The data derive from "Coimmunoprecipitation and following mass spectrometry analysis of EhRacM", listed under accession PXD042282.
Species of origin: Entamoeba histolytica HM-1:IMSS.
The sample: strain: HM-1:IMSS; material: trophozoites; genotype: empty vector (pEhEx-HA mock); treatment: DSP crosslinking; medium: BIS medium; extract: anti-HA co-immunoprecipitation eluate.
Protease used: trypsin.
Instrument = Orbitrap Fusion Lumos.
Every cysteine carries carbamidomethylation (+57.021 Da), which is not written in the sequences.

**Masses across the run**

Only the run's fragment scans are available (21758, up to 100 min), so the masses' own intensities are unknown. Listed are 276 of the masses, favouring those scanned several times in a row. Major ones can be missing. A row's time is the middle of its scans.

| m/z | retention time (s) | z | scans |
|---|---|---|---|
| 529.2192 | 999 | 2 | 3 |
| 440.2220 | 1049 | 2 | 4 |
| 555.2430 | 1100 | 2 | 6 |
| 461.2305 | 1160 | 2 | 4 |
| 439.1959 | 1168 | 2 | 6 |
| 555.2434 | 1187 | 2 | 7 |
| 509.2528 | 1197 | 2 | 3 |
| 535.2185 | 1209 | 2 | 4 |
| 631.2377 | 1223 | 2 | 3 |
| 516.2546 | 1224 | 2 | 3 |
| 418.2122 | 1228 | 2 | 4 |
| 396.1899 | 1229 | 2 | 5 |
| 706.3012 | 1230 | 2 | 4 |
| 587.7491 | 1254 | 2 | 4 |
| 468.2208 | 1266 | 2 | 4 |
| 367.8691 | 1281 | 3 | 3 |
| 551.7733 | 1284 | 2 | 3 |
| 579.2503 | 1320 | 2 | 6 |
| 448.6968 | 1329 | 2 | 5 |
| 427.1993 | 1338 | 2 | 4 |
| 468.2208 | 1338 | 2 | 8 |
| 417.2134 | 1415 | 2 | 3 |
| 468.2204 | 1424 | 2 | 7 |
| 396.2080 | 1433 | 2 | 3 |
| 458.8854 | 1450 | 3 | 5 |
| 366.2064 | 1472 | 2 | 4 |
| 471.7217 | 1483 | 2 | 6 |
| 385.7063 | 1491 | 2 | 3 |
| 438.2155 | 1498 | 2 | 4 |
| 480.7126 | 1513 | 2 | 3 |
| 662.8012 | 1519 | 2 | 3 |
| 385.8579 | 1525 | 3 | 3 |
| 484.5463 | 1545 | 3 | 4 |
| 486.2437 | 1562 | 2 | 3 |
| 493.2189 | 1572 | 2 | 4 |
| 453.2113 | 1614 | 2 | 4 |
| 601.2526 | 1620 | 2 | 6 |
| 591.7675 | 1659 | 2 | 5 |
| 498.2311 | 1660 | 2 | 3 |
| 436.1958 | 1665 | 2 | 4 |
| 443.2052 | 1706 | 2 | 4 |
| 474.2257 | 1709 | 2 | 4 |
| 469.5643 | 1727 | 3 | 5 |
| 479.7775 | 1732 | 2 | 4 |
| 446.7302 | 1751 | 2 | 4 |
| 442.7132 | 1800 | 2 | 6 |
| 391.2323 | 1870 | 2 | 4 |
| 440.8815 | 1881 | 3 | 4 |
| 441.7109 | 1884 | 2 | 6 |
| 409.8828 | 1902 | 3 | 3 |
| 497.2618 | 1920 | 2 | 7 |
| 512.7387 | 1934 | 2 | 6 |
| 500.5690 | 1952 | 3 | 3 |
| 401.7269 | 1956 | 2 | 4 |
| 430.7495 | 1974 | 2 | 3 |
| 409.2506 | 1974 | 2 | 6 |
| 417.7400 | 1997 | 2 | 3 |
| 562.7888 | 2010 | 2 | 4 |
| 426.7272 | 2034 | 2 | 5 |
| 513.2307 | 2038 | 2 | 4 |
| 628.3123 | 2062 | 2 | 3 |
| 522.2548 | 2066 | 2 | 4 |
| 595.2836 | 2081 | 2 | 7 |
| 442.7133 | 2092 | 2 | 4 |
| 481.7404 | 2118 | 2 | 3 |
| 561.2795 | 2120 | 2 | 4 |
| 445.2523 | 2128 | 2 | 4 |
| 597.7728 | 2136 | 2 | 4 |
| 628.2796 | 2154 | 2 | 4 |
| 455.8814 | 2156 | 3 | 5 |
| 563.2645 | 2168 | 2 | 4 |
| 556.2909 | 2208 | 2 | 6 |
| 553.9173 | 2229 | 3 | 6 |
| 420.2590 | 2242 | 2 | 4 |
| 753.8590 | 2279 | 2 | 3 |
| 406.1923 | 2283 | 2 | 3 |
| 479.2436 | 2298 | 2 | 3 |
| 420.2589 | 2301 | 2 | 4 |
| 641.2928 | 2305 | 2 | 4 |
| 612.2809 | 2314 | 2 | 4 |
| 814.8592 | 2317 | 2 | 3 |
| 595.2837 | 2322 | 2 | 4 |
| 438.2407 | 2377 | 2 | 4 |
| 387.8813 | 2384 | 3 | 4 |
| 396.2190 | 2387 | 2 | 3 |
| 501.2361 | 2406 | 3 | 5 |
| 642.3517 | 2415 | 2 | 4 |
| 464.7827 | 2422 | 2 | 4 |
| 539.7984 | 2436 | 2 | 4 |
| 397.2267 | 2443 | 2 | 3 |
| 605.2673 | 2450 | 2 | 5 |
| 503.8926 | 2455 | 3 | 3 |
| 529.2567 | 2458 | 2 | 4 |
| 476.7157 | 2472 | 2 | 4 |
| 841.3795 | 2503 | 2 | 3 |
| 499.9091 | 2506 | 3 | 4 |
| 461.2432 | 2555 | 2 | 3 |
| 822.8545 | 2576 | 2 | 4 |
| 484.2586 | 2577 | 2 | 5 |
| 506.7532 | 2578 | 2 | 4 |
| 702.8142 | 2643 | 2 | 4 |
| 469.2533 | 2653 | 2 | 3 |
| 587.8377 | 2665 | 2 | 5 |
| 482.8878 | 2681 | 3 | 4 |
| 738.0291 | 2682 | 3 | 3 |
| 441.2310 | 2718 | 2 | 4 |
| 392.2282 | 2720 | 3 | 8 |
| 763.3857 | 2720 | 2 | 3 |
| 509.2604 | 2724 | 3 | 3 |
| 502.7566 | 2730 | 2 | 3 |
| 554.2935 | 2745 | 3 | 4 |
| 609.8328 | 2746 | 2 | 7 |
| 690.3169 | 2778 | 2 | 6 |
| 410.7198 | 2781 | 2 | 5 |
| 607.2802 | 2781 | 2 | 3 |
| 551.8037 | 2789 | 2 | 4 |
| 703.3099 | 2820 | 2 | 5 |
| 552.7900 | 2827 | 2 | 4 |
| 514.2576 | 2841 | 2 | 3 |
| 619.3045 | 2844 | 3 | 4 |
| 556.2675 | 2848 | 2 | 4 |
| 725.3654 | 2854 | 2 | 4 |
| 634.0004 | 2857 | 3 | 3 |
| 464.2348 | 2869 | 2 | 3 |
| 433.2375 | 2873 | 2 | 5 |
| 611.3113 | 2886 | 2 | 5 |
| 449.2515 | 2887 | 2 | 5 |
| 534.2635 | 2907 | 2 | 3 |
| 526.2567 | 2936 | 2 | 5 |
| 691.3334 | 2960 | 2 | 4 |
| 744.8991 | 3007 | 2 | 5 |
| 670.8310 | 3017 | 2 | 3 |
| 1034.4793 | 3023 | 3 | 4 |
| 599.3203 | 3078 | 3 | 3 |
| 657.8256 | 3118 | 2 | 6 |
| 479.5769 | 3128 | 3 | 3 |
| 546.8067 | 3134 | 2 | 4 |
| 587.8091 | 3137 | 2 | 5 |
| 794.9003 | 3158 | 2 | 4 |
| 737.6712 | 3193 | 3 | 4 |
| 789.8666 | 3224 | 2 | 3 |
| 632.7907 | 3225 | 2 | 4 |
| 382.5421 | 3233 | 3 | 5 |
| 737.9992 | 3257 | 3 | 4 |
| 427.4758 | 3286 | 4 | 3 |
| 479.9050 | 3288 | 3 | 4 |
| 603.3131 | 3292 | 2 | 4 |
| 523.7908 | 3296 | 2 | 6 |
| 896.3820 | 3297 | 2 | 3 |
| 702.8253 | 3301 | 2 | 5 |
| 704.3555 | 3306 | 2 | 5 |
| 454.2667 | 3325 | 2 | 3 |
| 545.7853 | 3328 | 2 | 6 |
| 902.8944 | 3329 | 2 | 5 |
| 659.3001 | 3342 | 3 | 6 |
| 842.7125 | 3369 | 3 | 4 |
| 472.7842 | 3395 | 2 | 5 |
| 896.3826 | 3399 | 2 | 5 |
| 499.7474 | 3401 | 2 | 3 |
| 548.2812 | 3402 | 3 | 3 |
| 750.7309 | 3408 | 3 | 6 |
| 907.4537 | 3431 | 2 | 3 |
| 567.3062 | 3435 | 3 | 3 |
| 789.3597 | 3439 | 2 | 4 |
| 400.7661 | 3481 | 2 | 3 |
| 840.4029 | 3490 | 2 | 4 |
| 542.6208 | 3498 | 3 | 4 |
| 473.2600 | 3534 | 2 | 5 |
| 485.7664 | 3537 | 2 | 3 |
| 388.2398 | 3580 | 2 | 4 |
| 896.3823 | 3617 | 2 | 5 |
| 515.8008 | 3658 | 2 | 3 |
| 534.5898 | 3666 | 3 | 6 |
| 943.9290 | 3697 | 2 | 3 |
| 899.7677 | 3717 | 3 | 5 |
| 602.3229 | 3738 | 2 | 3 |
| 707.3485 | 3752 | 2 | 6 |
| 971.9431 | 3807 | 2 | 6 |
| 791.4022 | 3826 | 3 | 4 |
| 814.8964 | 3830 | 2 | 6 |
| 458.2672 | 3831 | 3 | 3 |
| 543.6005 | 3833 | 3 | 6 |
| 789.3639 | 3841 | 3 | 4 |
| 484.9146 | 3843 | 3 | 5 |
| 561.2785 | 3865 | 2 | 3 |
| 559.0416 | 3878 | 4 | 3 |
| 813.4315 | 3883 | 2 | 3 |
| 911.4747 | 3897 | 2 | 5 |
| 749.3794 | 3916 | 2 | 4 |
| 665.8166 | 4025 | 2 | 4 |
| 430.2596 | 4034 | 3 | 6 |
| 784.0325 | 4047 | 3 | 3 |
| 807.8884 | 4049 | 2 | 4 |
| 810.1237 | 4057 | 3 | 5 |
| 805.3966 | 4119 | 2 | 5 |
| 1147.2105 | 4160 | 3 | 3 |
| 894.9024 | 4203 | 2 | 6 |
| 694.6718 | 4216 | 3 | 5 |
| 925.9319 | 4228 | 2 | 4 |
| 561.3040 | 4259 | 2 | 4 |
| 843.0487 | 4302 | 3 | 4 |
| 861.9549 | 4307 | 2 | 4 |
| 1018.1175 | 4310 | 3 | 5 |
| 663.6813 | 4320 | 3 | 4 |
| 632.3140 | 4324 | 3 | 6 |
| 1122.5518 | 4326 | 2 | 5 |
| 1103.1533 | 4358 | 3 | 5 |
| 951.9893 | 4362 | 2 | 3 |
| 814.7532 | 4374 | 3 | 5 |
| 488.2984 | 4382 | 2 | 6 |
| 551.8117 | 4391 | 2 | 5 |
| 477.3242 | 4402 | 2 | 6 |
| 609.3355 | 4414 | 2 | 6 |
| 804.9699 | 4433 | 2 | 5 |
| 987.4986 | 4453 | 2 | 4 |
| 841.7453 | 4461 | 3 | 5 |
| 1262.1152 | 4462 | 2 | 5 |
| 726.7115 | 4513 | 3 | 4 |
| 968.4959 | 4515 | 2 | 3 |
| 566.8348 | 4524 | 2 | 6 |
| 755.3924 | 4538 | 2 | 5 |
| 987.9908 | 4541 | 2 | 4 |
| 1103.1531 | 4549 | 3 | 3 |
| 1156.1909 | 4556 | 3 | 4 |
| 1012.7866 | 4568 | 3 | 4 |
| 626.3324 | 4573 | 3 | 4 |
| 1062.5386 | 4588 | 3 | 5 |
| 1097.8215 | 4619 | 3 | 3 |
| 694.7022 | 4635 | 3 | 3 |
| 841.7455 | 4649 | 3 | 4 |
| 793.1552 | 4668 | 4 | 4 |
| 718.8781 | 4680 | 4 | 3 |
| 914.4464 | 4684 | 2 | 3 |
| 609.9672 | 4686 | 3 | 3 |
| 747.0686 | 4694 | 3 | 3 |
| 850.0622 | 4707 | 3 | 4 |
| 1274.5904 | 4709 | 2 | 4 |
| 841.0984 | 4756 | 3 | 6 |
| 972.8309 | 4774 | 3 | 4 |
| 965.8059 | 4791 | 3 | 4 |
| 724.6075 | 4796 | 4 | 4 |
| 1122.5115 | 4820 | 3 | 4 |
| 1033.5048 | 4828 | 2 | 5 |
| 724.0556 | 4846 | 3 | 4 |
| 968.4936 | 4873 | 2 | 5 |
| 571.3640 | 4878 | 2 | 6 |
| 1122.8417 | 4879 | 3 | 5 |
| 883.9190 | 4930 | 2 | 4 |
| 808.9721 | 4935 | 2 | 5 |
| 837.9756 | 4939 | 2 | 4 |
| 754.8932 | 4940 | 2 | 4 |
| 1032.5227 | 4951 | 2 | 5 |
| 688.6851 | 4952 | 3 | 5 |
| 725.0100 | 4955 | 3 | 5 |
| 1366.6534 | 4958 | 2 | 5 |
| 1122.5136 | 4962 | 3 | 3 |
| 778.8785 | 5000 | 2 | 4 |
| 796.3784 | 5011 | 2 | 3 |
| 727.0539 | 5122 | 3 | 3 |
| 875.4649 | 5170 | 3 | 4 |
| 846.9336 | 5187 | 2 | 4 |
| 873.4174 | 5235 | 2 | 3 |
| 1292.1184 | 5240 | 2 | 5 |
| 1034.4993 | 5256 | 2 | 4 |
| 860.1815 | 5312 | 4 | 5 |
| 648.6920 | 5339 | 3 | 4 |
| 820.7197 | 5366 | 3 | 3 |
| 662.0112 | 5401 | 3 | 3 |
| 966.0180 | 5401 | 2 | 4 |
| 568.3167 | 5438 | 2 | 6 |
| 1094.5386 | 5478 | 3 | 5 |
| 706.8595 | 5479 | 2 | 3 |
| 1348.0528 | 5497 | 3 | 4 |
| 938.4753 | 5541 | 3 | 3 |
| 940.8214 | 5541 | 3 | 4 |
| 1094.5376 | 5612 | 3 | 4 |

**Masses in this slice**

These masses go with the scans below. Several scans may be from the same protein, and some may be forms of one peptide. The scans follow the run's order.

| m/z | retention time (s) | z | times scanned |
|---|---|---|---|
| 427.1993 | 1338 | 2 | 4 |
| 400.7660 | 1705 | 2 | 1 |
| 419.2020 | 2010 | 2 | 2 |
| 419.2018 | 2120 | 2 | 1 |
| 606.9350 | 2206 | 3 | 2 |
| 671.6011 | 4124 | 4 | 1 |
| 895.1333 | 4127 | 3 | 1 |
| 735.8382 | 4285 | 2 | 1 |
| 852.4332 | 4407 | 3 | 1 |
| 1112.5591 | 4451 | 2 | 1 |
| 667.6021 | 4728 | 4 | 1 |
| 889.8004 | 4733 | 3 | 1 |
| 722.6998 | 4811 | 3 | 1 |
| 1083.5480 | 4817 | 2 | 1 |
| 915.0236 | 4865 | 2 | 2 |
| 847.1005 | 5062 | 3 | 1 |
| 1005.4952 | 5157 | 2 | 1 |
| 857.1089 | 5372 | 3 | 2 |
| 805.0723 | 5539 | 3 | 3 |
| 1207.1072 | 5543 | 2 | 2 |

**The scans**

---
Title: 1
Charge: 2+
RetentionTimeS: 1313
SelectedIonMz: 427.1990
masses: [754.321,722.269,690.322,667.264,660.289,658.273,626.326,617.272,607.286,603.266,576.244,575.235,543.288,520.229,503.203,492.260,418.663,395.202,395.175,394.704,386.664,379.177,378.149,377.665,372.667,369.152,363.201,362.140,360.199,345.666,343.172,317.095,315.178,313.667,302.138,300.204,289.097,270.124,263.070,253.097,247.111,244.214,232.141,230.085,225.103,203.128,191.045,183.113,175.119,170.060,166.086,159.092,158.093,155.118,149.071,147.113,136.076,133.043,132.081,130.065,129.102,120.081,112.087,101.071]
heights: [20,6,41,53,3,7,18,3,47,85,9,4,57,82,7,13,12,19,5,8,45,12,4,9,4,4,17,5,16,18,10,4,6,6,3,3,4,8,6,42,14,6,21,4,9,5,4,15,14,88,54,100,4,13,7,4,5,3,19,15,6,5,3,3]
Explained peaks: 175.12 (y1 +R); 232.14 (y2 +G); 379.18 (y3 +M[+15.9949]); 492.26 (y4 +I); 607.29 (y5 +D); 754.32 (y6 +M[+15.9949]); 377.67 (y6 2+); 247.11 (b2 +VM[+15.9949]); 362.14 (b3 +D); 158.09 (y1-NH3); 315.18 (y3-CH4SO); 543.29 (y5-CH4SO); 690.32 (y6-CH4SO); 345.67 (y6-CH4SO 2+); 369.15 (y6-NH3 2+); 183.11 (b2-CH4SO); 395.20 (prec-CH4SO 2+); 112.09 (imm R-NH3)
Possible sequences:
  VM[+15.9949]DIM[+15.9949]GR (90%)
From: Copine, putative (EHI_163260, C4MBJ7)

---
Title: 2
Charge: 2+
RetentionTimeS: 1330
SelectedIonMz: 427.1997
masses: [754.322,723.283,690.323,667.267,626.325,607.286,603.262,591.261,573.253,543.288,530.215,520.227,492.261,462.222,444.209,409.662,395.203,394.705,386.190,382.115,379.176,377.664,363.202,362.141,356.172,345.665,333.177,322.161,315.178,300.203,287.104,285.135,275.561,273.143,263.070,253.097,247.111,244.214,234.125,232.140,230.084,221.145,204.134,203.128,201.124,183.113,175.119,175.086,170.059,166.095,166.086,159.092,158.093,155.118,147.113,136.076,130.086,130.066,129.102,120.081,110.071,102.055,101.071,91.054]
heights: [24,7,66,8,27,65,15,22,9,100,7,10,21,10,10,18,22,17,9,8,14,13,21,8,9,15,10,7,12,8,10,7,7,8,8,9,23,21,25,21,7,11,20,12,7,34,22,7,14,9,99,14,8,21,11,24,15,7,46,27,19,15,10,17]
Same precursor as scan 1 and at about the same time. The peaks in common include scan 1's b3, y1, y2, y3, y4, y5, y6 and y6 2+.
Explained peaks: 175.12 (y1 +R); 232.14 (y2 +G); 379.18 (y3 +M[+15.9949]); 492.26 (y4 +I); 607.29 (y5 +D); 754.32 (y6 +M[+15.9949]); 377.66 (y6 2+); 247.11 (b2 +VM[+15.9949]); 362.14 (b3 +D); 158.09 (y1-NH3); 315.18 (y3-CH4SO); 543.29 (y5-CH4SO); 690.32 (y6-CH4SO); 345.67 (y6-CH4SO 2+); 183.11 (b2-CH4SO); 395.20 (prec-CH4SO 2+)
Possible sequences:
  VM[+15.9949]DIM[+15.9949]GR (99%)
From: Copine, putative (EHI_163260, C4MBJ7)

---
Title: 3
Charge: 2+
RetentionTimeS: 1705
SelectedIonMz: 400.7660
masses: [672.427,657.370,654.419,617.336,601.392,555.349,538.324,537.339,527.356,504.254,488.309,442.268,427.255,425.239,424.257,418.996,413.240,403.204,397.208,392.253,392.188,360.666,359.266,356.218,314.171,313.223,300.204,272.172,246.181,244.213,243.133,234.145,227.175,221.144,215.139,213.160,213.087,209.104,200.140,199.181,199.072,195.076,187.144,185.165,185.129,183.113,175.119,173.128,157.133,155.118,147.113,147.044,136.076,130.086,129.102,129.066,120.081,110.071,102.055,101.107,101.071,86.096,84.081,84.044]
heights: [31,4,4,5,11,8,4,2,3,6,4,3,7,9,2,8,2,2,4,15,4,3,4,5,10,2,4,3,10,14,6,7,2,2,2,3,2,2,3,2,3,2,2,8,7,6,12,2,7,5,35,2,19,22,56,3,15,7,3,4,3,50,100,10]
Explained peaks: 147.11 (y1 +K); 246.18 (y2 +V); 359.27 (y3 +I); 488.31 (y4 +E); 601.39 (y5 +I); 672.43 (y6 +A); 200.14 (b2 +KA); 313.22 (b3 +I); 442.27 (b4 +E); 555.35 (b5 +I); 654.42 (b6 +V); 129.10 (y1-H2O); 130.09 (y1-NH3); 183.11 (b2-NH3); 424.26 (b4-H2O); 425.24 (b4-NH3); 537.34 (b5-H2O); 538.32 (b5-NH3); 101.11 (a1); 527.36 (a5); 392.25 (prec-NH3 2+); 314.17 (int. AIE); 356.22 (int. IEI); 427.26 (int. AIEI); 84.04 (imm E-H2O); 84.08 (imm K-NH3); 86.10 (imm L/I); 102.06 (imm E)
Possible sequences:
  KAIEIVK (99%)
From: Copine, putative (EHI_163260, C4MBJ7)

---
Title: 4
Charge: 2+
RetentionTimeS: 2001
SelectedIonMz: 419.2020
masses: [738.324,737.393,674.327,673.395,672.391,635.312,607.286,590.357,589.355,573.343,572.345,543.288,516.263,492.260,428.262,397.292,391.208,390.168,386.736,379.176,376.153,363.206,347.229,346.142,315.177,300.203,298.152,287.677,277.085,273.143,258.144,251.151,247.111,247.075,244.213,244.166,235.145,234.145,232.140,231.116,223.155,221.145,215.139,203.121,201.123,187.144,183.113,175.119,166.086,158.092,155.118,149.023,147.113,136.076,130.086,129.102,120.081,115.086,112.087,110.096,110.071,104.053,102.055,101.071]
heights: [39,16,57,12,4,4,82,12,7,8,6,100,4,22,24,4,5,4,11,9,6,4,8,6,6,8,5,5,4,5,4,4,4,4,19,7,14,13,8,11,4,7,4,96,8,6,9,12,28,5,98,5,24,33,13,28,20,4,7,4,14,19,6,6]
Compared with scan 1, the neutral mass is about 15.99 Da lighter. Shared peaks include scan 1's y1, y2, y3, y4 and y5. Shifted by that mass: that scan's b2 to 231.12, b3 to 346.14, y6 to 738.32.
Explained peaks: 175.12 (y1 +R); 232.14 (y2 +G); 379.18 (y3 +M[+15.9949]); 492.26 (y4 +I); 607.29 (y5 +D); 738.32 (y6 +M); 231.12 (b2 +VM); 346.14 (b3 +D); 158.09 (y1-NH3); 315.18 (y3-CH4SO); 428.26 (y4-CH4SO); 543.29 (y5-CH4SO); 674.33 (y6-CH4SO); 203.12 (a2); 376.15 (int. DIM[+15.9949]); 104.05 (imm M); 112.09 (imm R-NH3)
Possible sequences:
  VMDIM[+15.9949]GR (99%)
From: Copine, putative (EHI_163260, C4MBJ7)

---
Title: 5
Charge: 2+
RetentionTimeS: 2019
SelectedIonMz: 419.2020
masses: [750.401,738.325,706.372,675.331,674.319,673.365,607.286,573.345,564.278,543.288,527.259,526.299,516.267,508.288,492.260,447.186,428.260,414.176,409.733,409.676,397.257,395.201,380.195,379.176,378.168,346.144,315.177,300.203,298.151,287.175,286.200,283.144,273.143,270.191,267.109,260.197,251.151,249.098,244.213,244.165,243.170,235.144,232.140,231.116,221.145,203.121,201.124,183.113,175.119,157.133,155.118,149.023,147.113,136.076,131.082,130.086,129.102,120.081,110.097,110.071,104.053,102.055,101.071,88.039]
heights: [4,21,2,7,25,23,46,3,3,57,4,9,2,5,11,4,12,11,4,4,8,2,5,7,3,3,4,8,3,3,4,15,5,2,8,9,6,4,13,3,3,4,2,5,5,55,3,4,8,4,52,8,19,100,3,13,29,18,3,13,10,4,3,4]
Same precursor as scan 4 and at about the same time. The peaks in common include scan 4's b2, b3, y1, y2, y3, y4, y5 and y6.
Explained peaks: 175.12 (y1 +R); 232.14 (y2 +G); 379.18 (y3 +M[+15.9949]); 492.26 (y4 +I); 607.29 (y5 +D); 738.33 (y6 +M); 231.12 (b2 +VM); 346.14 (b3 +D); 315.18 (y3-CH4SO); 428.26 (y4-CH4SO); 543.29 (y5-CH4SO); 203.12 (a2); 88.04 (imm D); 104.05 (imm M)
Possible sequences:
  VMDIM[+15.9949]GR (99%)
From: Copine, putative (EHI_163260, C4MBJ7)

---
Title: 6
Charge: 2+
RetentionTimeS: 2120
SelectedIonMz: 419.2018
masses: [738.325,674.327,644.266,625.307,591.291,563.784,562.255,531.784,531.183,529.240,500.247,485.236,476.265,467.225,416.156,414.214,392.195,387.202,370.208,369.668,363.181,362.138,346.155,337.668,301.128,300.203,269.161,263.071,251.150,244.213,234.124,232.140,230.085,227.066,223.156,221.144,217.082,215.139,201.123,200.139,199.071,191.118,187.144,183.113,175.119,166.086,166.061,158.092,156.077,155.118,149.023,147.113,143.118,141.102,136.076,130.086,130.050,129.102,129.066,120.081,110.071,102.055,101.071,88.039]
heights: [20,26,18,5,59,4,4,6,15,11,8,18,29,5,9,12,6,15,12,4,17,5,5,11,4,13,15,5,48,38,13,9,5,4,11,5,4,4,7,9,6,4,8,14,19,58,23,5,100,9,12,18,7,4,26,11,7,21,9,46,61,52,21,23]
Same precursor as scan 4, but 2 min later. A modification may sit on another residue here, which would move the fragments between the two sites. The peaks in common include scan 4's y1, y2 and y6.
Explained peaks: 175.12 (y1 +R); 232.14 (y2 +G); 363.18 (y3 +M); 476.27 (y4 +I); 591.29 (y5 +D); 738.33 (y6 +M[+15.9949]); 369.67 (y6 2+); 362.14 (b3 +VM[+15.9949]D); 158.09 (y1-NH3); 346.16 (y3-NH3); 674.33 (y6-CH4SO); 337.67 (y6-CH4SO 2+); 183.11 (b2-CH4SO); 387.20 (prec-CH4SO 2+); 88.04 (imm D)
Possible sequences:
  VM[+15.9949]DIMGR (99%)
From: Copine, putative (EHI_163260, C4MBJ7)
Likely also present: IHYDDEDTLH (3+, m/z 419.85): 156.08 (y1); 251.15 (b2); 269.16 (y2); 370.21 (y3); 414.21 (b3); 485.24 (y4); 529.24 (b4); 644.27 (b5)

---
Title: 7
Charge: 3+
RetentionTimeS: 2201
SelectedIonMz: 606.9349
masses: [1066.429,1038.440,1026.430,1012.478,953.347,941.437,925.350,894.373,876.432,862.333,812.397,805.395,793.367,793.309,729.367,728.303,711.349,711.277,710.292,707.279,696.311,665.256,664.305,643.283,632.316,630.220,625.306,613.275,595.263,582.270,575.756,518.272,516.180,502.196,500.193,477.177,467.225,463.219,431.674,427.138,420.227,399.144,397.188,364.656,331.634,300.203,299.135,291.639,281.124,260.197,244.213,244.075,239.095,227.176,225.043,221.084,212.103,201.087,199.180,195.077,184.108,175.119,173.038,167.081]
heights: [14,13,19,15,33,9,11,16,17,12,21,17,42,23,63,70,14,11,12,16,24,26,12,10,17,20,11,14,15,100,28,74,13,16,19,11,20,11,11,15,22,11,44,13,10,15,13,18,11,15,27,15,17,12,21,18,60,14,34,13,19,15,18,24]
Explained peaks: 175.12 (y1 +R); 582.27 (y4 +PYM[+15.9949]); 291.64 (y4 2+); 696.31 (y5 +N); 793.37 (y6 +P); 397.19 (y6 2+); 399.14 (b3 +NM[+15.9949]H); 500.19 (b4 +T); 613.28 (b5 +I); 728.30 (b6 +D); 364.66 (b6 2+); 1026.43 (b9 +PSN); 518.27 (y4-CH4SO); 632.32 (y5-CH4SO); 729.37 (y6-CH4SO); 244.08 (b2-H2O); 595.26 (b5-H2O); 664.31 (b6-CH4SO); 710.29 (b6-H2O); 711.28 (b6-NH3); 894.37 (b8-H2O); 281.12 (int. PSN-H2O); 299.14 (int. PSN); 467.23 (int. HTID)
Possible sequences:
  NM[+15.9949]HTIDPSNPNPYM[+15.9949]R (99%)
From: Copine, putative (EHI_163260, C4MBJ7)

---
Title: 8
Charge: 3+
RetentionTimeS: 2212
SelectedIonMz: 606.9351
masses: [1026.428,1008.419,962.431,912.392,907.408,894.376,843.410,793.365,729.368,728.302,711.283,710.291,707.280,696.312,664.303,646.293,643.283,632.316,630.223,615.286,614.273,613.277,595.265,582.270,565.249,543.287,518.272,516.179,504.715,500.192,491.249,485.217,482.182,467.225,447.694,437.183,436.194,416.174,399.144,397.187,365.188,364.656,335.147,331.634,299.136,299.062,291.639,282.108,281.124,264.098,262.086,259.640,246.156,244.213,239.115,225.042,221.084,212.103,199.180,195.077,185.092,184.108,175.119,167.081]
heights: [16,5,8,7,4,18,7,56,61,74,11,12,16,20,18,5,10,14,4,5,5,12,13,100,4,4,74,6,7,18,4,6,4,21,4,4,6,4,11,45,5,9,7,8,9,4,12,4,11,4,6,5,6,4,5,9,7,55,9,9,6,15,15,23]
The same precursor as scan 7 and at about the same time. Shared peaks include scan 7's b6 2+, b9, y1, y4, y4 2+, y5, y6 and y6 2+.
Explained peaks: 175.12 (y1 +R); 485.22 (y3 +YM[+15.9949]); 582.27 (y4 +P); 291.64 (y4 2+); 696.31 (y5 +N); 793.37 (y6 +P); 397.19 (y6 2+); 907.41 (y7 +N); 262.09 (b2 +NM[+15.9949]); 399.14 (b3 +H); 500.19 (b4 +T); 613.28 (b5 +I); 728.30 (b6 +D); 364.66 (b6 2+); 912.39 (b8 +PS); 1026.43 (b9 +N); 518.27 (y4-CH4SO); 565.25 (y4-NH3); 259.64 (y4-CH4SO 2+); 632.32 (y5-CH4SO); 729.37 (y6-CH4SO); 365.19 (y6-CH4SO 2+); 843.41 (y7-CH4SO); 335.15 (b3-CH4SO); 436.19 (b4-CH4SO); 482.18 (b4-H2O); 595.27 (b5-H2O); 664.30 (b6-CH4SO); 710.29 (b6-H2O); 711.28 (b6-NH3); 894.38 (b8-H2O); 447.69 (b8-H2O 2+); 962.43 (b9-CH4SO); 1008.42 (b9-H2O); 504.72 (b9-H2O 2+); 167.08 (int. PS-H2O); 184.11 (int. NP-CO); 185.09 (int. PS); 212.10 (int. NP); 239.12 (int. HT); 281.12 (int. PSN-H2O); 299.14 (int. PSN); 467.23 (int. HTID)
Possible sequences:
  NM[+15.9949]HTIDPSNPNPYM[+15.9949]R (99%)
From: Copine, putative (EHI_163260, C4MBJ7)

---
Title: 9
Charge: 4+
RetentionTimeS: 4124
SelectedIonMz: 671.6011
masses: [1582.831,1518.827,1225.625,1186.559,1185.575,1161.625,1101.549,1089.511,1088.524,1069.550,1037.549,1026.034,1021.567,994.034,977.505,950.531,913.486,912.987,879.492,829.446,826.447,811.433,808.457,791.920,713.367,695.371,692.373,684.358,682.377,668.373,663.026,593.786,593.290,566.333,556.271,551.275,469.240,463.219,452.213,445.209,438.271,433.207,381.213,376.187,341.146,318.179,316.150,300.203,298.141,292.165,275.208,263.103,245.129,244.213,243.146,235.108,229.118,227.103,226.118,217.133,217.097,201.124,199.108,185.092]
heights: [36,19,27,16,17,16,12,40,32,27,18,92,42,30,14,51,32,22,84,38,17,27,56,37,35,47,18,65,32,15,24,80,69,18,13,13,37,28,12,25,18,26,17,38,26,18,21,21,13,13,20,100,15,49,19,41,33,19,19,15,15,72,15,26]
Explained peaks: 275.21 (y2 +KK); 438.27 (y3 +Y); 566.33 (y4 +Q); 695.37 (y5 +E); 808.46 (y6 +I); 879.49 (y7 +A); 950.53 (y8 +A); 1021.57 (y9 +A); 1225.63 (y11 +GM[+15.9949]); 1582.83 (y14 +PFL); 791.92 (y14 2+); 912.99 (y16 2+ +NK); 977.51 (y17 2+ +E); 1026.03 (y18 2+ +P); 684.36 (y18 3+); 1069.55 (y19 2+ +S); 713.37 (y19 3+); 318.18 (b3 +AVF); 433.21 (b4 +D); 1101.55 (b10); 1161.63 (y11-CH4SO); 1518.83 (y14-CH4SO); 994.03 (y18-CH4SO 2+); 1037.55 (y19-CH4SO 2+); 298.14 (int. DLS-H2O); 316.15 (int. DLS); 341.15 (int. PEN); 376.19 (int. FDL); 463.22 (int. FDLS); 469.24 (int. PENK); 913.49 (y16 2+ iso1)
Possible sequences:
  AVFDLSPENKPFLGM[+15.9949]AAAIEQYKK (99%)
From: Copine, putative (EHI_163260, C4MBJ7)

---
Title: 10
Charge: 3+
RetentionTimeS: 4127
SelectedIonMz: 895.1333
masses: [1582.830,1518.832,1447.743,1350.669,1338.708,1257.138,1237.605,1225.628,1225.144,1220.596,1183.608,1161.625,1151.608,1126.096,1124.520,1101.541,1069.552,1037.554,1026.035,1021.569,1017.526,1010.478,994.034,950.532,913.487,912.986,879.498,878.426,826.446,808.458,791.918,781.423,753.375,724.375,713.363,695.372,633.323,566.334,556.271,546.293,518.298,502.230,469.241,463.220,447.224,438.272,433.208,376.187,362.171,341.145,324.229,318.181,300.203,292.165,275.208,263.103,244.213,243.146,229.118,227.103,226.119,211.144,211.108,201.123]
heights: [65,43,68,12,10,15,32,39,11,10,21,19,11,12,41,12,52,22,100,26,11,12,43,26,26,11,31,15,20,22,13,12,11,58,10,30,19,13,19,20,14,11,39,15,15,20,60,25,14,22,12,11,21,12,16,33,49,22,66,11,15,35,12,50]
The same neutral mass as scan 9, in a different charge state and at about the same time. Recurring here: that scan's y8, y9, y11, y14, y14 2+, y16 2+, y18 2+ and y19 2+.
Explained peaks: 275.21 (y2 +KK); 438.27 (y3 +Y); 566.33 (y4 +Q); 695.37 (y5 +E); 808.46 (y6 +I); 879.50 (y7 +A); 950.53 (y8 +A); 1021.57 (y9 +A); 1225.63 (y11 +GM[+15.9949]); 1338.71 (y12 +L); 1582.83 (y14 +PF); 791.92 (y14 2+); 912.99 (y16 2+ +NK); 1026.04 (y18 2+ +PE); 1069.55 (y19 2+ +S); 1126.10 (y20 2+ +L); 1183.61 (y21 2+ +D); 1257.14 (y22 2+ +F); 318.18 (b3 +AVF); 433.21 (b4 +D); 546.29 (b5 +L); 633.32 (b6 +S); 1161.63 (y11-CH4SO); 1518.83 (y14-CH4SO); 994.03 (y18-CH4SO 2+); 1017.53 (y18-NH3 2+); 1037.55 (y19-CH4SO 2+); 1151.61 (y21-CH4SO 2+); 1225.14 (y22-CH4SO 2+); 518.30 (a5); 341.15 (int. PEN); 362.17 (int. VFD); 376.19 (int. FDL); 463.22 (int. FDLS); 469.24 (int. PENK); 713.36 (int. PENKPF)
Possible sequences:
  AVFDLSPENKPFLGM[+15.9949]AAAIEQYKK (99%)
From: Copine, putative (EHI_163260, C4MBJ7)
Likely also present: EVIPLINEQNYESIK (2+, m/z 894.97): 229.12 (b2); 753.38 (y6); 1010.48 (y8); 1124.52 (y9); 1237.61 (y10); 1447.74 (y12)

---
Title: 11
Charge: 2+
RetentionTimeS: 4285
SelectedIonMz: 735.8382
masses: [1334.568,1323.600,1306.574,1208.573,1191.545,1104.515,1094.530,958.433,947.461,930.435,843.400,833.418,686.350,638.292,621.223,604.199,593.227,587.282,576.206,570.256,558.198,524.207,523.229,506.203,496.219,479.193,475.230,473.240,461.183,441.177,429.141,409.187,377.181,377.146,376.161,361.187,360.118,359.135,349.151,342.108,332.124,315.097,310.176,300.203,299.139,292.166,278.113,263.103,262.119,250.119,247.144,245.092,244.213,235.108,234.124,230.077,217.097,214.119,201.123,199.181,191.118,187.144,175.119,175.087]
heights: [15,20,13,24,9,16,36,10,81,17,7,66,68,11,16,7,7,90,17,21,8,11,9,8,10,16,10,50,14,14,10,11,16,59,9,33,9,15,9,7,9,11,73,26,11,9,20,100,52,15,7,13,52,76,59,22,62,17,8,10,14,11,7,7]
Explained peaks: 310.18 (y2 +YK); 473.24 (y3 +Y); 587.28 (y4 +N); 686.35 (y5 +V); 833.42 (y6 +F); 947.46 (y7 +N); 1094.53 (y8 +F); 1208.57 (y9 +N); 1323.60 (y10 +D); 263.10 (b2 +FD); 377.15 (b3 +N); 292.17 (y2-H2O); 570.26 (y4-NH3); 930.44 (y7-NH3); 1191.55 (y9-NH3); 245.09 (b2-H2O); 359.14 (b3-H2O); 360.12 (b3-NH3); 506.20 (b4-H2O); 235.11 (a2); 349.15 (a3); 214.12 (int. VN); 230.08 (int. DN); 234.12 (int. NF-CO); 247.14 (int. FV); 250.12 (int. NY-CO); 262.12 (int. NF); 278.11 (int. NY); 361.19 (int. NFV); 376.16 (int. NFN); 377.18 (int. VNY); 409.19 (int. FNF); 441.18 (int. NYY); 475.23 (int. NFVN); 523.23 (int. NFNF)
Possible sequences:
  FDNFNFVNYYK (99%)
From: Copine, putative (EHI_163260, C4MBJ7)

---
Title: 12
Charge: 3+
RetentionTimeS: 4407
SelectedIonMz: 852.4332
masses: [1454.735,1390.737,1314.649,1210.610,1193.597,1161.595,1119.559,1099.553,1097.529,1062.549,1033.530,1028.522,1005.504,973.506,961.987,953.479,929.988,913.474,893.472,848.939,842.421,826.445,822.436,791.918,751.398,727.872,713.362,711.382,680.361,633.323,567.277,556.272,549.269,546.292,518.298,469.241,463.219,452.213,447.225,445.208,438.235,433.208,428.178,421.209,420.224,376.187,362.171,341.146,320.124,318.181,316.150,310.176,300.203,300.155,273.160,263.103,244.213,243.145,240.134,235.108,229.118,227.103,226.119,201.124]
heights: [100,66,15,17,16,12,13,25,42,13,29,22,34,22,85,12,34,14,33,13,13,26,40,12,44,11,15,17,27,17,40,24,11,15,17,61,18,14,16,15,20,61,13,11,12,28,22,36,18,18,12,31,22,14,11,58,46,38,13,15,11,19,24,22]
Against scan 9, this peptide measures about 128.10 Da lighter. Shared peaks include scan 9's b3 and b4. Shifted by that mass: scan 9's y3 to 310.18 (y2 here), y4 to 438.24 (y3 here), y5 to 567.28 (y4 here), y6 to 680.36 (y5 here), y7 to 751.40 (y6 here).
Explained peaks: 310.18 (y2 +YK); 438.24 (y3 +Q); 567.28 (y4 +E); 680.36 (y5 +I); 751.40 (y6 +A); 822.44 (y7 +A); 893.47 (y8 +A); 1097.53 (y10 +GM[+15.9949]); 549.27 (y10 2+); 1210.61 (y11 +L); 1454.74 (y13 +PF); 727.87 (y13 2+); 791.92 (y14 2+ +K); 848.94 (y15 2+ +N); 961.99 (y17 2+ +PE); 1005.50 (y18 2+ +S); 1119.56 (y20 2+ +DL); 318.18 (b3 +AVF); 433.21 (b4 +D); 546.29 (b5 +L); 633.32 (b6 +S); 420.22 (y3-H2O); 421.21 (y3-NH3); 1033.53 (y10-CH4SO); 1193.60 (y11-NH3); 1390.74 (y13-CH4SO); 929.99 (y17-CH4SO 2+); 953.48 (y17-NH3 2+); 973.51 (y18-CH4SO 2+); 518.30 (a5); 201.12 (int. LS); 227.10 (int. PE); 229.12 (int. DL); 235.11 (int. FD-CO); 243.15 (int. NK); 263.10 (int. FD); 316.15 (int. DLS); 341.15 (int. PEN); 362.17 (int. VFD); 376.19 (int. FDL); 428.18 (int. SPEN); 463.22 (int. FDLS); 469.24 (int. PENK); 713.36 (int. PENKPF)
Possible sequences:
  AVFDLSPENKPFLGM[+15.9949]AAAIEQYK (99%)
From: Copine, putative (EHI_163260, C4MBJ7)

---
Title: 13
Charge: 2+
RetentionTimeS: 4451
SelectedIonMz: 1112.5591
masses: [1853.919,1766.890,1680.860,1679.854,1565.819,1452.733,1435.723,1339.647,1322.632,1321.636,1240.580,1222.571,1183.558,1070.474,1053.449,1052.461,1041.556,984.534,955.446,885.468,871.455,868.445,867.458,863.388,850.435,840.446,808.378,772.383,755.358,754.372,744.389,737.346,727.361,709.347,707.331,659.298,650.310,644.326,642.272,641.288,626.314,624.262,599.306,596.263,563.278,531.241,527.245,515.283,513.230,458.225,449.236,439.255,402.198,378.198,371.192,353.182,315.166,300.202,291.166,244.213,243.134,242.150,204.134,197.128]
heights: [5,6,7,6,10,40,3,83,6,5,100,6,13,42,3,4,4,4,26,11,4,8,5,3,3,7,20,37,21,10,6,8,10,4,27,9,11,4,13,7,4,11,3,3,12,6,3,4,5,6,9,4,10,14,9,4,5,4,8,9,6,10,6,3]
Explained peaks: 204.13 (y2 +GK); 291.17 (y3 +S); 378.20 (y4 +S); 449.24 (y5 +A); 563.28 (y6 +N); 650.31 (y7 +S); 707.33 (y8 +G); 808.38 (y9 +T); 955.45 (y10 +F); 1070.47 (y11 +D); 1183.56 (y12 +I); 1240.58 (y13 +G); 1339.65 (y14 +V); 1452.73 (y15 +I); 1565.82 (y16 +L); 1679.85 (y17 +N); 1766.89 (y18 +S); 1853.92 (y19 +S); 242.15 (b3 +AGL); 371.19 (b4 +E); 458.23 (b5 +S); 659.30 (b7 +SN); 772.38 (b8 +L); 885.47 (b9 +I); 984.53 (b10 +V); 1041.56 (b11 +G); 1052.46 (y11-H2O); 1053.45 (y11-NH3); 1222.57 (y13-H2O); 1321.64 (y14-H2O); 1322.63 (y14-NH3); 353.18 (b4-H2O); 527.25 (b6-H2O); 641.29 (b7-H2O); 642.27 (b7-NH3); 754.37 (b8-H2O); 755.36 (b8-NH3); 867.46 (b9-H2O); 868.45 (b9-NH3); 744.39 (a8); 243.13 (int. LE); 315.17 (int. SNL); 402.20 (int. SSNL); 1680.86 (y17 iso1)
Possible sequences:
  AGLESSNLIVGIDFTGSNASSGK (99%)
From: Copine, putative (EHI_163260, C4MBJ7)

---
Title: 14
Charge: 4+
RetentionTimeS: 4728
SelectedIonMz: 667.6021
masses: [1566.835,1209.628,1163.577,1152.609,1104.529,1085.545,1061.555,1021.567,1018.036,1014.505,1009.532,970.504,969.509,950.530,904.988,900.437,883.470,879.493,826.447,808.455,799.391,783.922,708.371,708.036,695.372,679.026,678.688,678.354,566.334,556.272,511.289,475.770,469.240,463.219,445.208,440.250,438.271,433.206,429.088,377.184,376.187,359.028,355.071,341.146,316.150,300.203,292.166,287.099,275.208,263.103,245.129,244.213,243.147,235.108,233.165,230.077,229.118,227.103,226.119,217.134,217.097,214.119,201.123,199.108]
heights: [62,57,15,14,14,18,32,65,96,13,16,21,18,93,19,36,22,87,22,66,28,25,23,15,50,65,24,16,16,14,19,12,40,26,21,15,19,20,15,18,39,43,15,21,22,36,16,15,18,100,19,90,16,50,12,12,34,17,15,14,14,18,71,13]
Relative to scan 9, this peptide measures about 16.00 Da lighter. Shared peaks include that scan's y2, y3, y4, y5, y6, y7, y8 and y9. Shifted by that mass, divided by the ion's charge: that scan's y11 to 1209.63, y14 to 1566.84, y14 2+ to 783.92, y16 2+ to 904.99, y17 2+ to 969.51.
Explained peaks: 275.21 (y2 +KK); 438.27 (y3 +Y); 566.33 (y4 +Q); 695.37 (y5 +E); 808.46 (y6 +I); 879.49 (y7 +A); 440.25 (y7 2+); 950.53 (y8 +A); 475.77 (y8 2+); 1021.57 (y9 +A); 511.29 (y9 2+); 1152.61 (y10 +M); 1209.63 (y11 +G); 1566.84 (y14 +PFL); 783.92 (y14 2+); 904.99 (y16 2+ +NK); 969.51 (y17 2+ +E); 1018.04 (y18 2+ +P); 679.03 (y18 3+); 1061.56 (y19 2+ +S); 708.04 (y19 3+); 433.21 (b4); 1009.53 (y18-NH3 2+); 199.11 (int. PE-CO); 201.12 (int. LS); 214.12 (int. AAA); 217.13 (int. PF-CO); 227.10 (int. PE); 229.12 (int. DL); 235.11 (int. FD-CO); 243.15 (int. NK); 245.13 (int. PF); 263.10 (int. FD); 292.17 (int. YK); 316.15 (int. DLS); 341.15 (int. PEN); 376.19 (int. FDL); 463.22 (int. FDLS); 469.24 (int. PENK); 708.37 (y19 3+ iso1)
Possible sequences:
  AVFDLSPENKPFLGMAAAIEQYKK (99%)
From: Copine, putative (EHI_163260, C4MBJ7)

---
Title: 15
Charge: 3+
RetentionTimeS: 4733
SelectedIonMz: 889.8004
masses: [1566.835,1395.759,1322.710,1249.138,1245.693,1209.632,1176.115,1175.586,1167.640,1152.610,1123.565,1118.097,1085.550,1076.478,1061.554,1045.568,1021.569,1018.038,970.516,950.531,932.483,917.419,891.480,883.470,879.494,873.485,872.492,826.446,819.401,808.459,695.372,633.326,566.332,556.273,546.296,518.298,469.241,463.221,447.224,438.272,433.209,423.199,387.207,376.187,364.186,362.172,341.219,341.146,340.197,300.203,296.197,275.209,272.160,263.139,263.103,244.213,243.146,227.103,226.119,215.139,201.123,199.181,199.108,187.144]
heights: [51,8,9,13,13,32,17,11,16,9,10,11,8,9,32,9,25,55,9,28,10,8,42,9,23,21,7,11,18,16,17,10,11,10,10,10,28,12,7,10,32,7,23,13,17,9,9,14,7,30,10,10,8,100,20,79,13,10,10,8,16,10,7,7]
The same neutral mass as scan 14, at another charge and at about the same time. The peaks in common include that scan's y7, y8, y9, y10, y11, y14, y18 2+ and y19 2+.
Explained peaks: 275.21 (y2 +KK); 438.27 (y3 +Y); 566.33 (y4 +Q); 695.37 (y5 +E); 808.46 (y6 +I); 879.49 (y7 +A); 950.53 (y8 +A); 1021.57 (y9 +A); 1152.61 (y10 +M); 1209.63 (y11 +G); 1322.71 (y12 +L); 1566.84 (y14 +PF); 1018.04 (y18 2+); 1061.55 (y19 2+ +S); 1118.10 (y20 2+ +L); 1249.14 (y22 2+ +FD); 433.21 (b4); 546.30 (b5 +L); 633.33 (b6 +S); 518.30 (a5); 340.20 (int. NKP); 341.15 (int. PEN); 362.17 (int. VFD); 376.19 (int. FDL); 463.22 (int. FDLS); 469.24 (int. PENK)
Possible sequences:
  AVFDLSPENKPFLGMAAAIEQYKK (99%)
From: Copine, putative (EHI_163260, C4MBJ7)

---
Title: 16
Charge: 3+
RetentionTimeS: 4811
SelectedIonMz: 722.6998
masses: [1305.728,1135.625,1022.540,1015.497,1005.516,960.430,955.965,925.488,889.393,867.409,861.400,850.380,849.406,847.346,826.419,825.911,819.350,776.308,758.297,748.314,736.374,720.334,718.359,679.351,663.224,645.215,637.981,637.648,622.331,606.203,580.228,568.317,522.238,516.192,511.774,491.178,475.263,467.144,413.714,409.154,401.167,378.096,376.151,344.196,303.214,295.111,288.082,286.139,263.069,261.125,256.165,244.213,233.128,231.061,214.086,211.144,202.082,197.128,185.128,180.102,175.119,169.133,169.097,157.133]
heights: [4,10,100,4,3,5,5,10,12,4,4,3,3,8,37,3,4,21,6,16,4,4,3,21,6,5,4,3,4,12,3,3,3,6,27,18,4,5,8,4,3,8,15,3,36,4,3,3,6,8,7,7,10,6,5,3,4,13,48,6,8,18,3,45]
Explained peaks: 175.12 (y1 +R); 303.21 (y2 +K); 475.26 (y4 +GD); 622.33 (y5 +F); 679.35 (y6 +G); 826.42 (y7 +F); 413.71 (y7 2+); 925.49 (y8 +V); 1022.54 (y9 +P); 511.77 (y9 2+); 1135.63 (y10 +I); 568.32 (y10 2+); 1305.73 (y12 +GL); 825.91 (y15 2+ +DDD); 955.97 (y17 2+ +PY); 637.65 (y17 3+); 185.13 (b2 +AL); 256.17 (b3 +A); 1005.52 (y9-NH3); 157.13 (a2); 169.10 (int. AP); 169.13 (int. PV-CO); 197.13 (int. PV); 211.14 (int. IP); 231.06 (int. DD); 233.13 (int. PY-CO); 261.13 (int. PY); 286.14 (int. DGL); 288.08 (int. DDG); 344.20 (int. PVF); 376.15 (int. PYD); 401.17 (int. DDGL); 491.18 (int. PYDD); 606.20 (int. PYDDD); 663.22 (int. PYDDDG); 637.98 (y17 3+ iso1)
Possible sequences:
  ALAPYDDDGLIPVFGFGDKR (99%)
From: Copine, putative (EHI_163260, C4MBJ7)

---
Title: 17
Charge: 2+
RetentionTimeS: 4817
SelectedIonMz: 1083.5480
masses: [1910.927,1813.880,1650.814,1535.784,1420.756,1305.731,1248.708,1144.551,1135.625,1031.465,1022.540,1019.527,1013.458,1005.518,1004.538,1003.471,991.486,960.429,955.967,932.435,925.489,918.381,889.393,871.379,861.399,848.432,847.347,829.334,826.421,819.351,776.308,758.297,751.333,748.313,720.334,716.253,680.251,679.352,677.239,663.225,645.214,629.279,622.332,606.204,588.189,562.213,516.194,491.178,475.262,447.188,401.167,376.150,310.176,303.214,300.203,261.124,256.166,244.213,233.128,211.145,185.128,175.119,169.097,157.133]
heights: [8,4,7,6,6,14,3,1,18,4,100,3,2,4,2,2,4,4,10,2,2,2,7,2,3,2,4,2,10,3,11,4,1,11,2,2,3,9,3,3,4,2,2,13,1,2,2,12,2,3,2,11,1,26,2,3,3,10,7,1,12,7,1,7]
Same neutral mass as scan 16, in a different charge state and at about the same time. The peaks in common include scan 16's y5, y6, y7, y8, y9, y10, y12 and y17 2+.
Explained peaks: 175.12 (y1 +R); 303.21 (y2 +K); 475.26 (y4 +GD); 622.33 (y5 +F); 679.35 (y6 +G); 826.42 (y7 +F); 925.49 (y8 +V); 1022.54 (y9 +P); 1135.63 (y10 +I); 1248.71 (y11 +L); 1305.73 (y12 +G); 1420.76 (y13 +D); 1535.78 (y14 +D); 1650.81 (y15 +D); 1813.88 (y16 +Y); 1910.93 (y17 +P); 955.97 (y17 2+); 991.49 (y18 2+ +A); 185.13 (b2 +AL); 256.17 (b3 +A); 918.38 (b9); 1031.47 (b10 +L); 1144.55 (b11 +I); 1004.54 (y9-H2O); 1005.52 (y9-NH3); 1013.46 (b10-H2O); 157.13 (a2); 1003.47 (a10); 169.10 (int. AP); 211.15 (int. IP); 233.13 (int. PY-CO); 261.12 (int. PY); 376.15 (int. PYD); 401.17 (int. DDGL); 447.19 (int. APYD); 491.18 (int. PYDD); 606.20 (int. PYDDD); 663.23 (int. PYDDDG)
Possible sequences:
  ALAPYDDDGLIPVFGFGDKR (99%)
From: Copine, putative (EHI_163260, C4MBJ7)

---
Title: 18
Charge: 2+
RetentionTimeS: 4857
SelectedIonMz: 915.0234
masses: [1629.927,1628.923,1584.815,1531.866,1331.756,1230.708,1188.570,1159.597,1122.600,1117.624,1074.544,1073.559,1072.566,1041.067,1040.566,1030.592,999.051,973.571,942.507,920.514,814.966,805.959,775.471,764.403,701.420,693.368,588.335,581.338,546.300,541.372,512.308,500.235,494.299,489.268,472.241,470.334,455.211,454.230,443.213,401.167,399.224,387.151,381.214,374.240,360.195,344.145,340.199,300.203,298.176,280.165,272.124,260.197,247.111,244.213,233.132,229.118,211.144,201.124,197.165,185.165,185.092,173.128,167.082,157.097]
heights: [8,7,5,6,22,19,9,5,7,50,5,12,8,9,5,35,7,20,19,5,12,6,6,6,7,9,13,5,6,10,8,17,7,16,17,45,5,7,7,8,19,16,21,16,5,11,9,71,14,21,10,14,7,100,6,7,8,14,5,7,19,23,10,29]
Explained peaks: 260.20 (y2 +IK); 470.33 (y4 +PL); 541.37 (y5 +A); 775.47 (y7 +SF); 973.57 (y9 +PT); 1030.59 (y10 +G); 1117.62 (y11 +S); 1230.71 (y12 +L); 1331.76 (y13 +T); 1531.87 (y15 +SL); 1628.92 (y16 +P); 814.97 (y16 2+); 201.12 (b2 +TV); 298.18 (b3 +P); 805.96 (y16-H2O 2+); 280.17 (b3-H2O); 173.13 (a2); 399.22 (int. PSLT); 512.31 (int. PSLTL); 1629.93 (y16 iso1)
Possible sequences:
  TVPSLTLSGPTSFAPLIK (99%)
From: Copine, putative (EHI_163260, C4MBJ7)

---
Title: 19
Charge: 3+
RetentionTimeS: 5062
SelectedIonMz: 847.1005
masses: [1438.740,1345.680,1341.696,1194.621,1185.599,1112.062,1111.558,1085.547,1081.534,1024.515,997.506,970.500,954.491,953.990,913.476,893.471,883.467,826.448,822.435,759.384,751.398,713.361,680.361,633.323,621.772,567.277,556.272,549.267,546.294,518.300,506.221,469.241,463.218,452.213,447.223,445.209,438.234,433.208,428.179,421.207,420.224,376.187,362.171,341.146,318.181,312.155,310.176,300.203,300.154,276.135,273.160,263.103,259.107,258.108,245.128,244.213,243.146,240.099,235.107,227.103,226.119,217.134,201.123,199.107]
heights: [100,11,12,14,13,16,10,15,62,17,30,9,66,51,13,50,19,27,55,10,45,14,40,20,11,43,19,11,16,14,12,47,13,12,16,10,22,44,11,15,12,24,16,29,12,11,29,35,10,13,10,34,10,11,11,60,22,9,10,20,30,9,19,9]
Compared with scan 12, this peptide measures about 16.00 Da lighter. The peaks in common include that scan's b6, y2, y3, y4, y5, y6, y7 and y8. Shifted by that mass, divided by the ion's charge: scan 12's y10 to 1081.53, y11 to 1194.62, y13 to 1438.74, y17 2+ to 953.99, y18 2+ to 997.51.
Explained peaks: 310.18 (y2 +YK); 438.23 (y3 +Q); 567.28 (y4 +E); 680.36 (y5 +I); 751.40 (y6 +A); 822.44 (y7 +A); 893.47 (y8 +A); 1024.52 (y9 +M); 1081.53 (y10 +G); 1194.62 (y11 +L); 1341.70 (y12 +F); 1438.74 (y13 +P); 953.99 (y17 2+); 997.51 (y18 2+ +S); 1111.56 (y20 2+ +DL); 318.18 (b3 +AVF); 433.21 (b4 +D); 546.29 (b5 +L); 633.32 (b6 +S); 1345.68 (b12); 420.22 (y3-H2O); 421.21 (y3-NH3); 549.27 (y4-H2O); 518.30 (a5); 199.11 (int. PE-CO); 201.12 (int. LS); 217.13 (int. PF-CO); 227.10 (int. PE); 235.11 (int. FD-CO); 240.10 (int. EQ-H2O); 243.15 (int. NK); 245.13 (int. PF); 258.11 (int. EQ); 263.10 (int. FD); 341.15 (int. PEN); 362.17 (int. VFD); 376.19 (int. FDL); 428.18 (int. SPEN); 463.22 (int. FDLS); 469.24 (int. PENK); 713.36 (int. PENKPF); 954.49 (y17 2+ iso1); 1112.06 (y20 2+ iso1)
Possible sequences:
  AVFDLSPENKPFLGMAAAIEQYK (99%)
From: Copine, putative (EHI_163260, C4MBJ7)

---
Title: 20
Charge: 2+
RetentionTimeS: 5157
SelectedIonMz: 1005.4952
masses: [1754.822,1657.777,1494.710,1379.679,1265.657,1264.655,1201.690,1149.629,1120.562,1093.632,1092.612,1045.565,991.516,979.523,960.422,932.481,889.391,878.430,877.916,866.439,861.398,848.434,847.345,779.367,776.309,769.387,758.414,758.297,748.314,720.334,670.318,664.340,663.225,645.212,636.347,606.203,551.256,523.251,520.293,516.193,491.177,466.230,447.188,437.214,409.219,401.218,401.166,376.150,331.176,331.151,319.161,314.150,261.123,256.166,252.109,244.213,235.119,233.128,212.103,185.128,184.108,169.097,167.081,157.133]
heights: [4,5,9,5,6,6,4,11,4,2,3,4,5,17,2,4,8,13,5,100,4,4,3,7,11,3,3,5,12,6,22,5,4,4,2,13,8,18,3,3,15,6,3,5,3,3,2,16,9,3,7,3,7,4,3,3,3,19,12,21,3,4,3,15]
Relative to scan 16, this peptide measures about 156.10 Da lighter. Shared peaks include that scan's b2 and b3. Moved by the same mass: that scan's y4 to 319.16 (y3 here), y5 to 466.23 (y4 here), y6 to 523.25 (y5 here), y7 to 670.32 (y6 here), y8 to 769.39 (y7 here).
Explained peaks: 319.16 (y3 +GDK); 466.23 (y4 +F); 523.25 (y5 +G); 670.32 (y6 +F); 769.39 (y7 +V); 866.44 (y8 +P); 979.52 (y9 +I); 1092.61 (y10 +L); 1149.63 (y11 +G); 1264.66 (y12 +D); 1379.68 (y13 +D); 1494.71 (y14 +D); 1657.78 (y15 +Y); 1754.82 (y16 +P); 877.92 (y16 2+); 185.13 (b2 +AL); 256.17 (b3 +A); 848.43 (y8-H2O); 157.13 (a2); 169.10 (int. AP); 233.13 (int. PY-CO); 261.12 (int. PY); 376.15 (int. PYD); 401.17 (int. DDGL); 401.22 (int. PVFG); 447.19 (int. APYD); 491.18 (int. PYDD); 606.20 (int. PYDDD); 663.23 (int. PYDDDG); 1265.66 (y12 iso1)
Possible sequences:
  ALAPYDDDGLIPVFGFGDK (99%)
From: Copine, putative (EHI_163260, C4MBJ7)

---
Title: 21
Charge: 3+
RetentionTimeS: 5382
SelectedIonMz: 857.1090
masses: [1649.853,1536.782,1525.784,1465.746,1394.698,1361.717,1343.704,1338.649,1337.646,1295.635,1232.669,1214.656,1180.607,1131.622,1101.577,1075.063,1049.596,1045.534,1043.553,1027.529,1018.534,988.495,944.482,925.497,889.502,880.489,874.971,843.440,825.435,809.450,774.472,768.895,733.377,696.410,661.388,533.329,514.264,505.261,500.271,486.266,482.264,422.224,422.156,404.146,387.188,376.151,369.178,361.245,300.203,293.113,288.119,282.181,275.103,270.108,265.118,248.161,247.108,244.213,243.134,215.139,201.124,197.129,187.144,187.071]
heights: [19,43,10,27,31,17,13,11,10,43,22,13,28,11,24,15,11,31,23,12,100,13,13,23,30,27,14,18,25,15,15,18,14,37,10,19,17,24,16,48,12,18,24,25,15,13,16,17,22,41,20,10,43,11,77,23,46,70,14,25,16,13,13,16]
Explained peaks: 248.16 (y2 +TK); 361.25 (y3 +L); 533.33 (y5 +TA); 661.39 (y6 +Q); 774.47 (y7 +L); 889.50 (y8 +D); 1018.53 (y9 +E); 1131.62 (y10 +L); 1232.67 (y11 +T); 1361.72 (y12 +E); 486.27 (b4); 696.41 (b6 +PI); 843.44 (b7 +M[+15.9949]); 422.22 (b7 2+); 944.48 (b8 +T); 1045.53 (b9 +T); 1337.65 (b11 +YE); 1214.66 (y11-H2O); 1343.70 (y12-H2O); 825.44 (b7-H2O); 880.49 (b8-CH4SO); 1027.53 (b9-H2O); 514.26 (b9-H2O 2+); 1338.65 (b11 iso1)
Possible sequences:
  RLTDPIM[+15.9949]TTYETLEDLQTALTK (99%)
From: Copine, putative (EHI_163260, C4MBJ7)

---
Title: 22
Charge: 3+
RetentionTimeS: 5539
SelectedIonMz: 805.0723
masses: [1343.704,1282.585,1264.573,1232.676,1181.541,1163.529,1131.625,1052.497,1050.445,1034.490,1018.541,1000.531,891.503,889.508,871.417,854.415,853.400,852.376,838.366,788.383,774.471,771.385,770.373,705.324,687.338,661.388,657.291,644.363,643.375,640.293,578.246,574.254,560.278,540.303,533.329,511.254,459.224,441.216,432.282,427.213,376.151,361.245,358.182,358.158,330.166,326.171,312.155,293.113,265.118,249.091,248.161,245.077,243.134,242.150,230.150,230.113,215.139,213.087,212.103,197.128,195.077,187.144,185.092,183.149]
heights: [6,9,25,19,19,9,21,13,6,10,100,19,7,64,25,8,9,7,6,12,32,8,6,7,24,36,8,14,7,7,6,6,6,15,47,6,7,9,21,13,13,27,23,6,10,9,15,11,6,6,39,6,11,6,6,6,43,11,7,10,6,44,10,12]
Relative to scan 21, the neutral mass is about 156.11 Da lighter. Recurring here: that scan's y2, y3, y5, y6, y7, y9, y10 and y11. Moved by the same mass: that scan's b6 to 540.30 (b5 here), b7 to 687.34 (b6 here), b8 to 788.38 (b7 here), b11 to 1181.54 (b10 here).
Explained peaks: 248.16 (y2 +TK); 361.25 (y3 +L); 432.28 (y4 +A); 533.33 (y5 +T); 661.39 (y6 +Q); 774.47 (y7 +L); 1018.54 (y9 +ED); 1131.63 (y10 +L); 1232.68 (y11 +T); 215.14 (b2 +LT); 330.17 (b3 +D); 540.30 (b5 +PI); 687.34 (b6 +M[+15.9949]); 788.38 (b7 +T); 1052.50 (b9 +TY); 1181.54 (b10 +E); 1282.59 (b11 +T); 230.15 (y2-H2O); 643.38 (y6-H2O); 644.36 (y6-NH3); 1000.53 (y9-H2O); 1343.70 (y12-H2O); 197.13 (b2-H2O); 312.16 (b3-H2O); 770.37 (b7-H2O); 871.42 (b8-H2O); 1034.49 (b9-H2O); 1163.53 (b10-H2O); 1264.57 (b11-H2O); 187.14 (a2); 185.09 (int. DP-CO); 212.10 (int. QT-H2O); 213.09 (int. DP); 230.11 (int. QT); 242.15 (int. LQ); 243.13 (int. LE); 245.08 (int. ED); 249.09 (int. M[+15.9949]T); 265.12 (int. TY); 293.11 (int. YE); 326.17 (int. DPI); 358.18 (int. PIM[+15.9949]); 459.22 (int. PIM[+15.9949]T); 560.28 (int. PIM[+15.9949]TT)
Possible sequences:
  LTDPIM[+15.9949]TTYETLEDLQTALTK (99%)
From: Copine, putative (EHI_163260, C4MBJ7)

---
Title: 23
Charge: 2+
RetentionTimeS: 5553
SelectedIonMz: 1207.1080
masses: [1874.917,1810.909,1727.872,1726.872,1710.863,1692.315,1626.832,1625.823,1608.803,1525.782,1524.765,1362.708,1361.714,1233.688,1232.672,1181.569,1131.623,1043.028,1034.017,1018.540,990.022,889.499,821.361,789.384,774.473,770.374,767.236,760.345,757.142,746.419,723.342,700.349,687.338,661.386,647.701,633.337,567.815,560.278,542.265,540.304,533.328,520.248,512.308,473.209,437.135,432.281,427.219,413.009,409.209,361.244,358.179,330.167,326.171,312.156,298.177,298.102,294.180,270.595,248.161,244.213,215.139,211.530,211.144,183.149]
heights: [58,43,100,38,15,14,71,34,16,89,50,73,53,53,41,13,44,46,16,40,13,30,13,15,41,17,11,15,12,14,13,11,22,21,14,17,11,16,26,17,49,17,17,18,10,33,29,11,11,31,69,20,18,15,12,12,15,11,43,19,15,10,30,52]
The same neutral mass as scan 22, at another charge and at about the same time. Shared peaks include that scan's y3, y4, y5, y6, y7, y9, y10 and y11.
Explained peaks: 248.16 (y2 +TK); 361.24 (y3 +L); 432.28 (y4 +A); 533.33 (y5 +T); 661.39 (y6 +Q); 774.47 (y7 +L); 889.50 (y8 +D); 1018.54 (y9 +E); 1131.62 (y10 +L); 1232.67 (y11 +T); 1361.71 (y12 +E); 1524.77 (y13 +Y); 1625.82 (y14 +T); 1726.87 (y15 +T); 215.14 (b2 +LT); 330.17 (b3 +D); 427.22 (b4 +P); 540.30 (b5 +I); 687.34 (b6 +M[+15.9949]); 1608.80 (y14-NH3); 1034.02 (y18-NH3 2+); 312.16 (b3-H2O); 409.21 (b4-H2O); 770.37 (b7-H2O); 512.31 (a5); 326.17 (int. DPI); 358.18 (int. PIM[+15.9949]); 473.21 (int. DPIM[+15.9949]); 560.28 (int. PIM[+15.9949]TT); 723.34 (int. PIM[+15.9949]TTY); 1362.71 (y12 iso1)
Possible sequences:
  LTDPIM[+15.9949]TTYETLEDLQTALTK (99%)
From: Copine, putative (EHI_163260, C4MBJ7)

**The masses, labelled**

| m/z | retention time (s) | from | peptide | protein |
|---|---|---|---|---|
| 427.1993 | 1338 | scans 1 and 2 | VM[+15.9949]DIM[+15.9949]GR | Copine, putative (C4MBJ7) |
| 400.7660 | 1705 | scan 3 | KAIEIVK | Copine, putative (C4MBJ7) |
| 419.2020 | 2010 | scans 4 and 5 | VMDIM[+15.9949]GR | Copine, putative (C4MBJ7) |
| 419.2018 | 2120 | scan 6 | VM[+15.9949]DIMGR | Copine, putative (C4MBJ7) |
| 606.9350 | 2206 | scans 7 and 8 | NM[+15.9949]HTIDPSNPNPYM[+15.9949]R | Copine, putative (C4MBJ7) |
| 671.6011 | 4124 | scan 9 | AVFDLSPENKPFLGM[+15.9949]AAAIEQYKK | Copine, putative (C4MBJ7) |
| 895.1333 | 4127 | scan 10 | AVFDLSPENKPFLGM[+15.9949]AAAIEQYKK | Copine, putative (C4MBJ7) |
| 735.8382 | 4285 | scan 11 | FDNFNFVNYYK | Copine, putative (C4MBJ7) |
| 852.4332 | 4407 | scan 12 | AVFDLSPENKPFLGM[+15.9949]AAAIEQYK | Copine, putative (C4MBJ7) |
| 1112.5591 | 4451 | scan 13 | AGLESSNLIVGIDFTGSNASSGK | Copine, putative (C4MBJ7) |
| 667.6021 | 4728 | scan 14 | AVFDLSPENKPFLGMAAAIEQYKK | Copine, putative (C4MBJ7) |
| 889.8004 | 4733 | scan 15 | AVFDLSPENKPFLGMAAAIEQYKK | Copine, putative (C4MBJ7) |
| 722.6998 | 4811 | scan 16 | ALAPYDDDGLIPVFGFGDKR | Copine, putative (C4MBJ7) |
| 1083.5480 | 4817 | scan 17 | ALAPYDDDGLIPVFGFGDKR | Copine, putative (C4MBJ7) |
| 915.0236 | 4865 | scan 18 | TVPSLTLSGPTSFAPLIK | Copine, putative (C4MBJ7) |
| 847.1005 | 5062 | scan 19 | AVFDLSPENKPFLGMAAAIEQYK | Copine, putative (C4MBJ7) |
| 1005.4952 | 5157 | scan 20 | ALAPYDDDGLIPVFGFGDK | Copine, putative (C4MBJ7) |
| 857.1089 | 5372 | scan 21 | RLTDPIM[+15.9949]TTYETLEDLQTALTK | Copine, putative (C4MBJ7) |
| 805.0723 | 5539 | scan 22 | LTDPIM[+15.9949]TTYETLEDLQTALTK | Copine, putative (C4MBJ7) |
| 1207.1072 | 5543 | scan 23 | LTDPIM[+15.9949]TTYETLEDLQTALTK | Copine, putative (C4MBJ7) |

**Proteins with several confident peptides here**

- Scans 1, 2, 3, 4, 5, 6, 7, 8, 9, 10, 11, 12, 13, 14, 15, 16, 17, 18, 19, 20, 21, 22 and 23: 12 peptides of Copine, putative (EHI_163260, C4MBJ7). These scans cover residues 11-55, 61-102, 107-155 and 216-226 of its 262 residues.